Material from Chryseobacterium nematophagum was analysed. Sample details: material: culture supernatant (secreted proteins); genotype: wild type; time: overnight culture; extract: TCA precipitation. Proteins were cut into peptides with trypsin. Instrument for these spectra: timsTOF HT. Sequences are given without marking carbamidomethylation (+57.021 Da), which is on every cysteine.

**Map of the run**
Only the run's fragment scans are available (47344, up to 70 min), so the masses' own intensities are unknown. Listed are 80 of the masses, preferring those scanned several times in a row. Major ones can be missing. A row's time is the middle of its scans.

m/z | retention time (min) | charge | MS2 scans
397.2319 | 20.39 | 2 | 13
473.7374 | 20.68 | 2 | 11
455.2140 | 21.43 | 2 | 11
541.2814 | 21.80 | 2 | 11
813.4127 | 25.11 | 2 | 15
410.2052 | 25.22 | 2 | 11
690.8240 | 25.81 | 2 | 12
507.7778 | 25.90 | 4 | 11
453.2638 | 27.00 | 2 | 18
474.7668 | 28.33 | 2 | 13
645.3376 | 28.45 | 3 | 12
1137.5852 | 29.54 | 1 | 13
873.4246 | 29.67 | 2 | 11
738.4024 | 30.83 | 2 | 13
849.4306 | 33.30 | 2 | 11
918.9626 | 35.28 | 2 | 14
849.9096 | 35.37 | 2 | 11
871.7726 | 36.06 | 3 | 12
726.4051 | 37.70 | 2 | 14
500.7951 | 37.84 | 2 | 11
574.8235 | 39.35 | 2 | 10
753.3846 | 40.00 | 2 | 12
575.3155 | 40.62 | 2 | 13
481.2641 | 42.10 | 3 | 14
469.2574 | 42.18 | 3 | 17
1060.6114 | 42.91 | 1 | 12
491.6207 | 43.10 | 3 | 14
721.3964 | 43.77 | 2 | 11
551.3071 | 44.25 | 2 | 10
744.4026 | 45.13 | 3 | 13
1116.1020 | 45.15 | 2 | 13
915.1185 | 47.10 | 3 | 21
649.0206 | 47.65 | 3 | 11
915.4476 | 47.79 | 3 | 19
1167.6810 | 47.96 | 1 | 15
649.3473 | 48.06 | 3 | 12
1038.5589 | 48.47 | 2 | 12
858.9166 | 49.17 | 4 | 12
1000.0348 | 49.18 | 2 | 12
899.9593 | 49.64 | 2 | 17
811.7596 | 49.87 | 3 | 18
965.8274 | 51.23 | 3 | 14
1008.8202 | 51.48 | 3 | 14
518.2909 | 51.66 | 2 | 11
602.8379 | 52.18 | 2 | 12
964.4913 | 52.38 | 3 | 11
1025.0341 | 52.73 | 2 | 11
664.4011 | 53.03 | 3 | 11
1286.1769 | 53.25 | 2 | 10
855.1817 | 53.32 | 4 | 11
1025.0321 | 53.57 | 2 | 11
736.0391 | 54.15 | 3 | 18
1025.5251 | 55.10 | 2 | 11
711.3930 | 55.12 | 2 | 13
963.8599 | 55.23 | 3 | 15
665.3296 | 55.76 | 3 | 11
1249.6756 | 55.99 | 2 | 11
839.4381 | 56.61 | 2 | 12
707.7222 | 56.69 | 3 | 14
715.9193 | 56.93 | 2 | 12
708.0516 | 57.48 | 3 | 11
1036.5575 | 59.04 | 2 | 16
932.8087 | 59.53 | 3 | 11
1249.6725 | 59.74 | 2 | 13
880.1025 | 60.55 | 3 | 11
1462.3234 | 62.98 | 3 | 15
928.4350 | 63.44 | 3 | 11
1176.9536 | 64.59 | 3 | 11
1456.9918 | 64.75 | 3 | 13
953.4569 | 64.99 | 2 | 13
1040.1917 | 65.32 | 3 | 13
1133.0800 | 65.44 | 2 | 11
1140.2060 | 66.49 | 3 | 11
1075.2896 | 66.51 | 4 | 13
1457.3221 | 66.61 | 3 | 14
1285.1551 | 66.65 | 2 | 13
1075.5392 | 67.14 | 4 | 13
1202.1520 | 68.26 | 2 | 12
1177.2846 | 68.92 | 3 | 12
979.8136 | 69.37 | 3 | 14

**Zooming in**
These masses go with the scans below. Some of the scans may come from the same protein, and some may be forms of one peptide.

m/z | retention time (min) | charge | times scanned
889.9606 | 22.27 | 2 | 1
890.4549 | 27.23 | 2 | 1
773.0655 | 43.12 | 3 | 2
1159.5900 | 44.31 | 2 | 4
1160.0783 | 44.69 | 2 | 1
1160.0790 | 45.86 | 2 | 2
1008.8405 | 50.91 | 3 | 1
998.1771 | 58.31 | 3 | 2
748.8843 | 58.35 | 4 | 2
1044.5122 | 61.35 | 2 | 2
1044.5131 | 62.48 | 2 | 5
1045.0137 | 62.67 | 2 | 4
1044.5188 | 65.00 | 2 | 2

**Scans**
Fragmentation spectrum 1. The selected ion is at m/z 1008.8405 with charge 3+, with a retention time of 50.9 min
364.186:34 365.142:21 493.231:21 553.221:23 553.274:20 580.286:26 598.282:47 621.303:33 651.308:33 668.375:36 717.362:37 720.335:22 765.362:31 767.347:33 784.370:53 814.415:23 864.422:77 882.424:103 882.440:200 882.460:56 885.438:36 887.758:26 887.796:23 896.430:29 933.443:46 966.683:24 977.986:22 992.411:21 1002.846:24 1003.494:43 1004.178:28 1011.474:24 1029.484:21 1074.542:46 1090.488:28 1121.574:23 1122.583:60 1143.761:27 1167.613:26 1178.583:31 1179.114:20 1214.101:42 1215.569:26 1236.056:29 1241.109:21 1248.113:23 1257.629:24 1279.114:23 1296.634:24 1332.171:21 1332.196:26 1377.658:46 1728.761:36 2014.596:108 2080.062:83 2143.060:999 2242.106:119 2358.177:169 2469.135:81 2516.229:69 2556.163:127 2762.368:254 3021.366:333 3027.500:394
Peak identities: 2143.060 is y19 | 2762.368 is y25 | 882.440 is b8 | 2242.106 is b20 | 864.422 is b8-H2O | 598.282 is b5 | 1214.101 is y22^2 | 364.186 is b3 | 651.308 is b6-H2O | 765.362 is b7-H2O | 1178.583 is y21^2 | 580.286 is b5-H2O | 1002.846 is prec-H2O^3 | 1257.629 is y23^2 | 1121.574 is y20^2
Ranked matches:
1. YVTFSANVPTGDVDYLM[+15.9949]VRPM[+15.9949]GTFAIK | 90%
Protein: T9SS C-terminal target domain-containing protein (D1632_04700, A0A3M7LCL1)

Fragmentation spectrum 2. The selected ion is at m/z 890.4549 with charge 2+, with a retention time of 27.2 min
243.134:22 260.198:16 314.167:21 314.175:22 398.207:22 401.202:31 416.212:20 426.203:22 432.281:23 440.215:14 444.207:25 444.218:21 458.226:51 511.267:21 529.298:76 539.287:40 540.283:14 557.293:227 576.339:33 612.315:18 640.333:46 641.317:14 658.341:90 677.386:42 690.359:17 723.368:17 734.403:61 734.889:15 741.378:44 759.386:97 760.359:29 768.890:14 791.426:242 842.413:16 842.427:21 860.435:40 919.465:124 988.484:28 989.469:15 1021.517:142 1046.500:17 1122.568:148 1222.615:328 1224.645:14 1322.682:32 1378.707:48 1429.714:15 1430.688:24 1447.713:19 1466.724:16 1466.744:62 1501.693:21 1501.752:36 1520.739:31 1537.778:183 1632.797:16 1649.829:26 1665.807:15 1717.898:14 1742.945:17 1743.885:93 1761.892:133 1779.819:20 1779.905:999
Peak identities: 1779.905 is prec | 791.426 is y9 | 557.293 is b6 | 1537.778 is y17 | 1122.568 is y12 | 1021.517 is y11 | 759.386 is b8 | 658.341 is b7 | 529.298 is a6 | 734.403 is y8 | 458.226 is b5 | 640.333 is b7-H2O | 741.378 is b8-H2O | 677.386 is y7 | 860.435 is b9 | 539.287 is b6-H2O | 576.339 is y6 | 1322.682 is y14 | 1520.739 is y17-NH3 | 401.202 is b4 | 432.281 is y4 | 243.134 is b2 | 314.175 is b3 | 511.267 is y11^2 | 842.427 is b9-H2O | 612.315 is y13^2 | 690.359 is y15^2 | 1046.500 is b11 | 260.198 is y2 | 1466.724 is y16 | 989.469 is b10 | 440.215 is b5-H2O
Ranked matches:
1. LEASGVTTTQ[+0.9840]GGTGSTAIK | 99%
Protein: T9SS C-terminal target domain-containing protein (D1632_04700, A0A3M7LCL1)

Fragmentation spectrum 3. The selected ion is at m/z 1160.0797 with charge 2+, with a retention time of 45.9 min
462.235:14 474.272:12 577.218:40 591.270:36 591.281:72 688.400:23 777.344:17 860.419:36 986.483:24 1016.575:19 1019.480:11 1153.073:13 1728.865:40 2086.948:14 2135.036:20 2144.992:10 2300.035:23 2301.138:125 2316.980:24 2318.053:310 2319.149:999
Peak identities: 2319.149 is prec | 591.281 is b5 | 1728.865 is y17 | 860.419 is b8 | 986.483 is y19^2 | 688.400 is y6 | 2135.036 is y20 | 1016.575 is y9 | 462.235 is b4 | 474.272 is y4
Ranked matches:
1. IAYNEPATN[+0.9840]GDGVNLTTIQ[+0.9840]GIR | 75%
Protein: T9SS C-terminal target domain-containing protein (D1632_04700, A0A3M7LCL1), if the peptide is right

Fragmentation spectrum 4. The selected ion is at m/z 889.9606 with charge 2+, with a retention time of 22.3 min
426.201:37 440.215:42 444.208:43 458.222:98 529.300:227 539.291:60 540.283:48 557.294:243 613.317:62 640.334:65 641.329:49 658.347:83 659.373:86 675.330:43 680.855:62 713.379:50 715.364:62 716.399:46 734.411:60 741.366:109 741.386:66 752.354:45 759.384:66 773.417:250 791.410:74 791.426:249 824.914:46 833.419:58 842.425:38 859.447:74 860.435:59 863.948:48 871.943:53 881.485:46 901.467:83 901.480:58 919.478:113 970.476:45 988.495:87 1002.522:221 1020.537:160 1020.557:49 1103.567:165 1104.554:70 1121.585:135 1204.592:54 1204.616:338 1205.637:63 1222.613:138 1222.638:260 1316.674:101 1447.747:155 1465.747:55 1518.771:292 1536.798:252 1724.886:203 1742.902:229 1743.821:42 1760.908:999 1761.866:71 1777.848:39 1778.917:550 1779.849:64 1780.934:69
Against scan 2, this peptide measures about 0.99 Da lighter. The peaks in common include that scan's b5, b6, b7, b8, b9, y8 and y9. Moved by the same mass: that scan's b10 to 988.495, y11 to 1020.537, y12 to 1121.585, y16 to 1465.747, y17 to 1536.798.
Peak identities: 1778.917 is prec | 1204.616 is y13-H2O | 1518.771 is y17-H2O | 1222.638 is y13 | 1536.798 is y17 | 773.417 is y9-H2O | 791.426 is y9 | 557.294 is b6 | 529.300 is a6 | 1002.522 is y11-H2O | 1103.567 is y12-H2O | 1020.537 is y11 | 1447.747 is y16-H2O | 1121.585 is y12 | 919.478 is y10 | 458.222 is b5 | 988.495 is b10 | 659.373 is y7-H2O | 658.347 is b7 | 1104.554 is y12-NH3 | 741.386 is b8-H2O | 759.384 is b8 | 640.334 is b7-H2O | 680.855 is y15-H2O^2 | 734.411 is y8 | 539.291 is b6-H2O | 860.435 is b9 | 833.419 is y18^2 | 901.480 is y10-H2O | 1465.747 is y16 | 716.399 is y8-H2O | 824.914 is y18-NH3^2 | 970.476 is b10-H2O | 440.215 is b5-H2O | 842.425 is b9-H2O
Ranked matches:
1. LEASGVTTTQGGTGSTAIK | 99%
Protein: T9SS C-terminal target domain-containing protein (D1632_04700, A0A3M7LCL1)

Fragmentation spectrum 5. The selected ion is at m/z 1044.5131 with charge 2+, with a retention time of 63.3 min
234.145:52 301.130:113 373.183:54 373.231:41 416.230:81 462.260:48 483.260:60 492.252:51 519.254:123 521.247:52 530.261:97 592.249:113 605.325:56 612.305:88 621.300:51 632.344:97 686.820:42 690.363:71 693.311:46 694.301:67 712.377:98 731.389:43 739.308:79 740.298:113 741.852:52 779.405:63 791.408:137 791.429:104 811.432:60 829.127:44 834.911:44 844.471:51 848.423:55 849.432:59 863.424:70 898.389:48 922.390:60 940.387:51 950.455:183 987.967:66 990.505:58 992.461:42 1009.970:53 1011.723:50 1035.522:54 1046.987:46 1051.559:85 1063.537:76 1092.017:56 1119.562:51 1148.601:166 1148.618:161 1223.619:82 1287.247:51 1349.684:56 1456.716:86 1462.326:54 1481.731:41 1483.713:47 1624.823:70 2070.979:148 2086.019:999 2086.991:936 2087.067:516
Peak identities: 1148.618 is y10 | 791.408 is y7 | 301.130 is b2 | 592.249 is b4 | 1051.559 is y9 | 739.308 is b5 | 690.363 is y6 | 1624.823 is y14 | 922.390 is b7-H2O | 1349.684 is y12 | 234.145 is y2 | 940.387 is b7 | 462.260 is y4
Ranked matches:
1. NWYQFSNPFLTN[+0.9840]LDLSK | 95%
Protein: T9SS C-terminal target domain-containing protein (D1632_04700, A0A3M7LCL1)

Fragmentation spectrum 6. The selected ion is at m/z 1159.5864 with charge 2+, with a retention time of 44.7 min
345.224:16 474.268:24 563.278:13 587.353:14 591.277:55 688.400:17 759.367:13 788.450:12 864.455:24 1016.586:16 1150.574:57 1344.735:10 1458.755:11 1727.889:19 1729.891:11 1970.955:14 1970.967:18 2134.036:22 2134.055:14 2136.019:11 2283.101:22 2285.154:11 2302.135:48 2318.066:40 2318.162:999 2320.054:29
Peak identities: 2318.162 is prec | 1150.574 is prec-H2O^2 | 591.277 is b5 | 864.455 is y17^2 | 474.268 is y4 | 2134.036 is y20 | 1727.889 is y17 | 1970.967 is y19 | 688.400 is y6 | 345.224 is y3 | 1016.586 is y9 | 587.353 is y5 | 759.367 is b7 | 1458.755 is y14
Ranked matches:
1. IAYNEPATNGDGVNLTTIQ[+0.9840]GIR | 98%
Protein: T9SS C-terminal target domain-containing protein (D1632_04700, A0A3M7LCL1)

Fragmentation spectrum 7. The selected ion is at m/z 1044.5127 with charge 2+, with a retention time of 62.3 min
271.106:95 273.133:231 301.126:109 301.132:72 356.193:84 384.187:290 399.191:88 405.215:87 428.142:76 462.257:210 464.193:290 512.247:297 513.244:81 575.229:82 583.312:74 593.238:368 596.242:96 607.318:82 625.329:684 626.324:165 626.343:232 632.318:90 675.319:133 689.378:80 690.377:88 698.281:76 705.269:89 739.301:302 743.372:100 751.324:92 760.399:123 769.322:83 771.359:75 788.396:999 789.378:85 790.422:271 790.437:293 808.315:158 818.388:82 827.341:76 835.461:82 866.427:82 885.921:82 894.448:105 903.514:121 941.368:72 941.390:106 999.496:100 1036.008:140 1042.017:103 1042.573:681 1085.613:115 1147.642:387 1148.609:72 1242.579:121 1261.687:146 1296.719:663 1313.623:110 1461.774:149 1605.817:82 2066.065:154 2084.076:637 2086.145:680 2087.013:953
Peak identities: 1147.642 is y10 | 593.238 is b4 | 790.437 is y7 | 464.193 is b3 | 273.133 is a2 | 462.257 is y4 | 1261.687 is y11 | 1036.008 is prec-NH3^2 | 903.514 is y8 | 894.448 is y15^2 | 885.921 is y15-NH3^2 | 575.229 is b4-H2O | 689.378 is y6 | 827.341 is b6 | 301.132 is b2 | 941.368 is b7
Ranked matches:
1. NWYQ[+0.9840]FSNPFLTNLDLSK | 99%
Protein: T9SS C-terminal target domain-containing protein (D1632_04700, A0A3M7LCL1)

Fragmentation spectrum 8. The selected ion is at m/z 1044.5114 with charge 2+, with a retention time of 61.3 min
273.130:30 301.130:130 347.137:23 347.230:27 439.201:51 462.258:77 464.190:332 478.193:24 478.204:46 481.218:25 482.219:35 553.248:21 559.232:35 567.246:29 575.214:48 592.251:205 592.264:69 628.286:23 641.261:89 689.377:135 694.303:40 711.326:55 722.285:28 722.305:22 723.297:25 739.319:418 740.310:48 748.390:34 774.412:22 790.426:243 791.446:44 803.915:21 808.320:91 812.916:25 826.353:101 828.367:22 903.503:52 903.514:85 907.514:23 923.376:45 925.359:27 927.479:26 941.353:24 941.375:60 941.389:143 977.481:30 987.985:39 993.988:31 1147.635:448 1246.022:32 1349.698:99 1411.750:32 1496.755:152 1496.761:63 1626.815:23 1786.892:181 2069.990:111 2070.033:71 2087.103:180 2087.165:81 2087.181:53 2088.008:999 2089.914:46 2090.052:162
The same precursor as scan 7. A modification may sit on another residue here, which would move the fragments between the two sites. The peaks in common include that scan's b2, b3, b7, y4, y6, y7, y8 and y10.
Peak identities: 2088.008 is prec | 1147.635 is y10 | 739.319 is b5 | 464.190 is b3 | 790.426 is y7 | 592.251 is b4 | 689.377 is y6 | 301.130 is b2 | 826.353 is b6 | 1349.698 is y12 | 903.514 is y8 | 462.258 is y4 | 1496.761 is y13 | 941.375 is b7 | 711.326 is a5 | 439.201 is int YQF | 575.214 is b4-NH3 | 478.204 is int WYQ | 923.376 is b7-H2O | 273.130 is a2 | 722.285 is b5-NH3 | 347.230 is y3 | 812.916 is y14^2 | 478.193 is int QFSN[+0.9840] | 803.915 is y14-H2O^2
Ranked matches:
1. NWYQFSN[+0.9840]PFLTNLDLSK | 99%
Protein: T9SS C-terminal target domain-containing protein (D1632_04700, A0A3M7LCL1)

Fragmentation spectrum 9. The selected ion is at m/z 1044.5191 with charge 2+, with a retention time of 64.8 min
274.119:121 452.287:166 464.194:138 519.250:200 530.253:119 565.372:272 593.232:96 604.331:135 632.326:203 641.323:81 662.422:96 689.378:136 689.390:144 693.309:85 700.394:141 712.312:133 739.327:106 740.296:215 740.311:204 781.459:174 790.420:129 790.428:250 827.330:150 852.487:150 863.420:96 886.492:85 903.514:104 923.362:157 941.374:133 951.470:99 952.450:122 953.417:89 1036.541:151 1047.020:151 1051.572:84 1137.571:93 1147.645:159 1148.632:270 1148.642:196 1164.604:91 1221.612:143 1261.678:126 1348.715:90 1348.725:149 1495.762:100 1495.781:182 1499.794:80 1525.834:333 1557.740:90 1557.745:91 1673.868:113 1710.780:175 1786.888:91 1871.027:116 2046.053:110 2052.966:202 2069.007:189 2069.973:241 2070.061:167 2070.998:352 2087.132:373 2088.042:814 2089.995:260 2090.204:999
Peak identities: 790.428 is y7 | 740.311 is b5 | 1148.642 is y10+i | 1495.781 is y13 | 1147.645 is y10 | 923.362 is b7-H2O | 827.330 is b6 | 464.194 is b3 | 689.378 is y6 | 941.374 is b7 | 712.312 is a5 | 1261.678 is y11 | 903.514 is y8 | 593.232 is b4 | 1348.715 is y12 | 886.492 is y8-NH3
Ranked matches:
1. NWYQ[+0.9840]FSNPFLTNLDLSK | 40%
2. N[+0.9840]WYQFSNPFLTNLDLSK | 35%
3. NWYQFSNPFLTNLDLSK at M+1 | 20%
Protein: T9SS C-terminal target domain-containing protein (D1632_04700, A0A3M7LCL1)

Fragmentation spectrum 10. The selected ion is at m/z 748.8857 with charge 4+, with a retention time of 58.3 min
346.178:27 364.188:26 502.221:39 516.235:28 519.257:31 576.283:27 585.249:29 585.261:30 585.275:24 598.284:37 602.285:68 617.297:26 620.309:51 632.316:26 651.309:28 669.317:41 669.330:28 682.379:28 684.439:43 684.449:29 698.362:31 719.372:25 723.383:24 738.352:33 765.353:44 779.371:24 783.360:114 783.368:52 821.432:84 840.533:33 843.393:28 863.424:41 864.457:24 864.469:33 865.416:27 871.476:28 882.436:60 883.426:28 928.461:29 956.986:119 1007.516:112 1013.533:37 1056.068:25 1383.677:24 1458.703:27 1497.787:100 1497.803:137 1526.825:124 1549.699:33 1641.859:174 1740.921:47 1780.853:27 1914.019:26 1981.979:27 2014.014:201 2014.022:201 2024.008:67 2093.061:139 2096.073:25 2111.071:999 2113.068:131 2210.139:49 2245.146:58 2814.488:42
Against scan 1, this peptide measures about 31.99 Da lighter. The peaks in common include scan 1's b3, b5 and b8. Moved by the same mass: scan 1's y19 to 2111.071.
Peak identities: 2111.071 is y19 | 2014.014 is y18 | 1641.859 is y14 | 2093.061 is y19-H2O | 1526.825 is y13 | 956.986 is y17^2 | 1007.516 is y18^2 | 821.432 is y14^2 | 882.436 is b8 | 783.368 is b7 | 2210.139 is y20 | 1740.921 is y15 | 765.353 is b7-H2O | 598.284 is b5 | 864.469 is y8 | 585.249 is int PTGDVD | 651.309 is b6-H2O | 669.330 is b6 | 682.379 is y12^2 | 865.416 is b8-NH3 | 346.178 is b3-H2O | 364.188 is b3
Ranked matches:
1. YVTFSANVPTGDVDYLMVRPMGTFAIK | 99%
Protein: T9SS C-terminal target domain-containing protein (D1632_04700, A0A3M7LCL1)

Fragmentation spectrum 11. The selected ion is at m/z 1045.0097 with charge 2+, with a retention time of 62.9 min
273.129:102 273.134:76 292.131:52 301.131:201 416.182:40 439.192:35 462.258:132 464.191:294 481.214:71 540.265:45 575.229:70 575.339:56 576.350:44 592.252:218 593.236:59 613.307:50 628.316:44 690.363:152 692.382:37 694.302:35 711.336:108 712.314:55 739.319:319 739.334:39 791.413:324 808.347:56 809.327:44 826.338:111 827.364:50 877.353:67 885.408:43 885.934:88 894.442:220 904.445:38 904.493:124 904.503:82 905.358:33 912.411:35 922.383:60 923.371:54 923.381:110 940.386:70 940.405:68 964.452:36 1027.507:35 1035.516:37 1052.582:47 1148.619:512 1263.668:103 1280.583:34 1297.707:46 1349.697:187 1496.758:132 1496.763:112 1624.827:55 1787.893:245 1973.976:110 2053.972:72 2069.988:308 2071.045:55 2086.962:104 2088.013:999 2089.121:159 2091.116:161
Peak identities: 2088.013 is prec | 1148.619 is y10 | 791.413 is y7 | 739.319 is b5 | 464.191 is b3 | 1787.893 is y15 | 894.442 is y15^2 | 592.252 is b4 | 301.131 is b2 | 1349.697 is y12 | 690.363 is y6 | 462.258 is y4 | 1496.763 is y13 | 826.338 is b6 | 1973.976 is y16 | 923.381 is b7-H2O+i | 885.934 is y15-NH3^2 | 904.503 is y8 | 273.134 is a2 | 940.386 is b7 | 575.229 is b4-NH3 | 922.383 is b7-H2O | 808.347 is b6-H2O | 575.339 is y5 | 1624.827 is y14 | 923.371 is b7-NH3 | 292.131 is int YQ | 809.327 is b6-NH3 | 1035.516 is prec-H2O^2 | 1280.583 is b10-NH3
Ranked matches:
1. NWYQFSNPFLTN[+0.9840]LDLSK at M+1 | 90%
Protein: T9SS C-terminal target domain-containing protein (D1632_04700, A0A3M7LCL1)

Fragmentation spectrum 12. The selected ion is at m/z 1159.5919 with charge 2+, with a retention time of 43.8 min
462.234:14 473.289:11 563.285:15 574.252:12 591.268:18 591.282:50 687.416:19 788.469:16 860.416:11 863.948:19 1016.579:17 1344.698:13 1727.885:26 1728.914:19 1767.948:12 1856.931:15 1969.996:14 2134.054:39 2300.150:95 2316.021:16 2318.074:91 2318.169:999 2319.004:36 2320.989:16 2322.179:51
Same precursor as scan 6. A modification may sit on another residue here, which would move the fragments between the two sites. Shared peaks include that scan's b5, y9, y17 and y20.
Peak identities: 2318.169 is prec | 591.282 is b5 | 2134.054 is y20 | 1727.885 is y17 | 687.416 is y6 | 1016.579 is y9 | 788.469 is y7 | 563.285 is a5 | 1856.931 is y18 | 462.234 is b4 | 1344.698 is y13 | 574.252 is b5-NH3 | 473.289 is y4 | 860.416 is b8
Ranked matches:
1. IAYNEPATNGDGVN[+0.9840]LTTIQGIR | 85%
Protein: T9SS C-terminal target domain-containing protein (D1632_04700, A0A3M7LCL1)

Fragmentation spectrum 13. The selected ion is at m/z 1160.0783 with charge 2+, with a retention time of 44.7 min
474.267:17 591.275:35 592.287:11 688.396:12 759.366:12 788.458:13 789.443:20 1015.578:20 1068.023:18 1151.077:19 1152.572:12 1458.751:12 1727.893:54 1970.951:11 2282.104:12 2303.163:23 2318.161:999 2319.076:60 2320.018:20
Peak identities: 2318.161 is prec | 1727.893 is y17 | 591.275 is b5 | 789.443 is y7 | 1151.077 is prec-NH3^2 | 474.267 is y4 | 688.396 is y6 | 1458.751 is y14 | 759.366 is b7
Ranked matches:
1. IAYNEPATNGDGVNLTTIQ[+0.9840]GIR at M+1 | 85%
Protein: T9SS C-terminal target domain-containing protein (D1632_04700, A0A3M7LCL1)

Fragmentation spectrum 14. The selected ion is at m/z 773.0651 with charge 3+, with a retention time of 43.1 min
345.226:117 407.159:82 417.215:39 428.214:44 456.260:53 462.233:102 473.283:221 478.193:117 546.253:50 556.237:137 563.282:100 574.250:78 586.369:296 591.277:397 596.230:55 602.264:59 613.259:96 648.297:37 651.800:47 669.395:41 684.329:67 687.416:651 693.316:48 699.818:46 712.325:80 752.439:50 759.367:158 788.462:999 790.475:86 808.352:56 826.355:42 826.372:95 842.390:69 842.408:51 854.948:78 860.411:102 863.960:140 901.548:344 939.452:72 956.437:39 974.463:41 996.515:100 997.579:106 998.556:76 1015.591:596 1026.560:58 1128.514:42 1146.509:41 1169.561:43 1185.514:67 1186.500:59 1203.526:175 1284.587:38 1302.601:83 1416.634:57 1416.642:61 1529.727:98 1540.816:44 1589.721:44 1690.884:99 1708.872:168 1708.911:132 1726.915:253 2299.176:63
Relative to scan 6, the neutral mass is about 0.98 Da lighter. The peaks in common include scan 6's b5, b7 and y3. Moved by the same mass: that scan's y4 to 473.283, y5 to 586.369, y6 to 687.416, y9 to 1015.591, y17 to 1726.915.
Peak identities: 788.462 is y7 | 687.416 is y6 | 1015.591 is y9 | 591.277 is b5 | 901.548 is y8 | 586.369 is y5 | 1726.915 is y17 | 473.283 is y4 | 1203.526 is b12 | 759.367 is b7 | 863.960 is y17^2 | 556.237 is int PATNGD | 1708.911 is y17-H2O | 345.226 is y3 | 478.193 is int AYNE | 997.579 is y9-H2O | 462.233 is b4 | 860.411 is b8 | 563.282 is a5 | 1529.727 is b15 | 1302.601 is b13 | 407.159 is int YNE | 574.250 is b5-NH3 | 854.948 is y17-H2O^2 | 998.556 is y9-NH3 | 1185.514 is b12-H2O | 1416.642 is b14 | 1186.500 is b12-NH3 | 456.260 is y4-NH3 | 842.408 is b8-H2O | 1540.816 is y15-H2O | 974.463 is b9 | 1146.509 is b11 | 1284.587 is b13-H2O
Ranked matches:
1. IAYNEPATNGDGVNLTTIQGIR | 99%
Protein: T9SS C-terminal target domain-containing protein (D1632_04700, A0A3M7LCL1)

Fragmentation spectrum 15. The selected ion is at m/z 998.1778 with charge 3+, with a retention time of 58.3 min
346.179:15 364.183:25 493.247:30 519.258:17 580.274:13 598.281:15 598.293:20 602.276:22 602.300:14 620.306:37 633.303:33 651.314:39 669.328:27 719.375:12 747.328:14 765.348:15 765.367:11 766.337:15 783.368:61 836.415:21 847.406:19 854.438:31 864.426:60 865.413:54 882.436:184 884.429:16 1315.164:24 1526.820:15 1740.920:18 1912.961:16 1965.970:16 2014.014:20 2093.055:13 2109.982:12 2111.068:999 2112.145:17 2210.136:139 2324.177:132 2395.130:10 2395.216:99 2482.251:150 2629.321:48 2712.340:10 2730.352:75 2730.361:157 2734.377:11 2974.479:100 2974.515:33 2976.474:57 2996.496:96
The same neutral mass as scan 10, at another charge and at about the same time. Recurring here: that scan's b6, b7, b8, y13, y15, y18, y19 and y20.
Peak identities: 2111.068 is y19 | 882.436 is b8 | 2730.361 is y25 | 2482.251 is y23 | 2210.136 is y20 | 2324.177 is y21 | 2395.216 is y22 | 783.368 is b7 | 864.426 is b8-H2O | 865.413 is b8-NH3 | 2629.321 is y24 | 651.314 is b6-H2O | 854.438 is a8 | 493.247 is b4-H2O | 669.328 is b6 | 364.183 is b3 | 1315.164 is y24^2 | 598.293 is b5 | 2014.014 is y18 | 1740.920 is y15 | 1912.961 is y17 | 1526.820 is y13 | 766.337 is b7-NH3 | 346.179 is b3-H2O | 580.274 is b5-H2O | 2093.055 is y19-H2O | 2712.340 is y25-H2O
Ranked matches:
1. YVTFSANVPTGDVDYLMVRPMGTFAIK | 90%
Protein: T9SS C-terminal target domain-containing protein (D1632_04700, A0A3M7LCL1)

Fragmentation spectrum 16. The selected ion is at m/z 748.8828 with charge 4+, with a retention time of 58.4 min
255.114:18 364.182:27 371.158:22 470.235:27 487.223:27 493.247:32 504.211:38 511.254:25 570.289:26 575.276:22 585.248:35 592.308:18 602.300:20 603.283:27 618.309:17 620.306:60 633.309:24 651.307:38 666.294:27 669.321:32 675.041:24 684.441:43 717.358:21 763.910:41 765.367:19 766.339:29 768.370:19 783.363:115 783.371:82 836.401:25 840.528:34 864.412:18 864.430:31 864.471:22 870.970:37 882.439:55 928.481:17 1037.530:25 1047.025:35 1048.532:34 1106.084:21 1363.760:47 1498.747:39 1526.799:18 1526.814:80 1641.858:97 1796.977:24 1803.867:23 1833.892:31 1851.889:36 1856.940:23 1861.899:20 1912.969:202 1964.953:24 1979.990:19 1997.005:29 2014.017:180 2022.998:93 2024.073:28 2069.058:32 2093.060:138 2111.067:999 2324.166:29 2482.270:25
Same neutral mass as scan 15, at another charge and at about the same time. Recurring here: that scan's b7, b8, y13, y17, y18, y19, y21 and y23.
Peak identities: 2111.067 is y19 | 1912.969 is y17 | 2014.017 is y18 | 2093.060 is y19-H2O | 1641.858 is y14 | 783.371 is b7 | 1526.814 is y13 | 882.439 is b8 | 1363.760 is y12 | 763.910 is y13^2 | 651.307 is b6-H2O | 870.970 is y15^2 | 585.248 is int PTGDVD | 1047.025 is y19-H2O^2 | 669.321 is b6 | 493.247 is b4-H2O | 864.430 is b8-H2O | 2324.166 is y21 | 766.339 is b7-NH3 | 1997.005 is y18-NH3 | 364.182 is b3 | 2482.270 is y23 | 511.254 is b4 | 864.471 is y8 | 371.158 is int PTGD | 765.367 is b7-H2O | 928.481 is y16^2
Ranked matches:
1. YVTFSANVPTGDVDYLMVRPMGTFAIK | 99%
Protein: T9SS C-terminal target domain-containing protein (D1632_04700, A0A3M7LCL1)

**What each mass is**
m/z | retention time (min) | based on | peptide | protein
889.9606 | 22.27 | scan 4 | LEASGVTTTQGGTGSTAIK | T9SS C-terminal target domain-containing protein (A0A3M7LCL1)
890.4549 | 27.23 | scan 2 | LEASGVTTTQ[+0.9840]GGTGSTAIK | T9SS C-terminal target domain-containing protein (A0A3M7LCL1)
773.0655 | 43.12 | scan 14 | IAYNEPATNGDGVNLTTIQGIR | T9SS C-terminal target domain-containing protein (A0A3M7LCL1)
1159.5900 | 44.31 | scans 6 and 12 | IAYNEPATNGDGVNLTTIQ[+0.9840]GIR | T9SS C-terminal target domain-containing protein (A0A3M7LCL1)
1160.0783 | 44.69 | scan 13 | IAYNEPATNGDGVNLTTIQ[+0.9840]GIR at M+1 | T9SS C-terminal target domain-containing protein (A0A3M7LCL1)
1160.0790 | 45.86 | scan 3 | IAYNEPATN[+0.9840]GDGVNLTTIQ[+0.9840]GIR (uncertain) | T9SS C-terminal target domain-containing protein (A0A3M7LCL1), if the peptide is right
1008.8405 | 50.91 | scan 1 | YVTFSANVPTGDVDYLM[+15.9949]VRPM[+15.9949]GTFAIK | T9SS C-terminal target domain-containing protein (A0A3M7LCL1)
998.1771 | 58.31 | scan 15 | YVTFSANVPTGDVDYLMVRPMGTFAIK | T9SS C-terminal target domain-containing protein (A0A3M7LCL1)
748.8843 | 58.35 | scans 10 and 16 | YVTFSANVPTGDVDYLMVRPMGTFAIK | T9SS C-terminal target domain-containing protein (A0A3M7LCL1)
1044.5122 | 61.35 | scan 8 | NWYQFSN[+0.9840]PFLTNLDLSK | T9SS C-terminal target domain-containing protein (A0A3M7LCL1)
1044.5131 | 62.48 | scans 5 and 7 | NWYQ[+0.9840]FSNPFLTNLDLSK | T9SS C-terminal target domain-containing protein (A0A3M7LCL1)
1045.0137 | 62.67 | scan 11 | NWYQFSNPFLTN[+0.9840]LDLSK at M+1 | T9SS C-terminal target domain-containing protein (A0A3M7LCL1)
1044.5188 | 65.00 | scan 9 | NWYQ[+0.9840]FSNPFLTNLDLSK (modification uncertain) | T9SS C-terminal target domain-containing protein (A0A3M7LCL1)

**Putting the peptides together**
- Scans 1, 2, 4, 5, 6, 7, 8, 9, 10, 11, 12, 13, 14, 15 and 16: 4 peptides of T9SS C-terminal target domain-containing protein (D1632_04700, A0A3M7LCL1). These scans cover residues 283-367 of its 653 residues. Scan 3 may belong here too.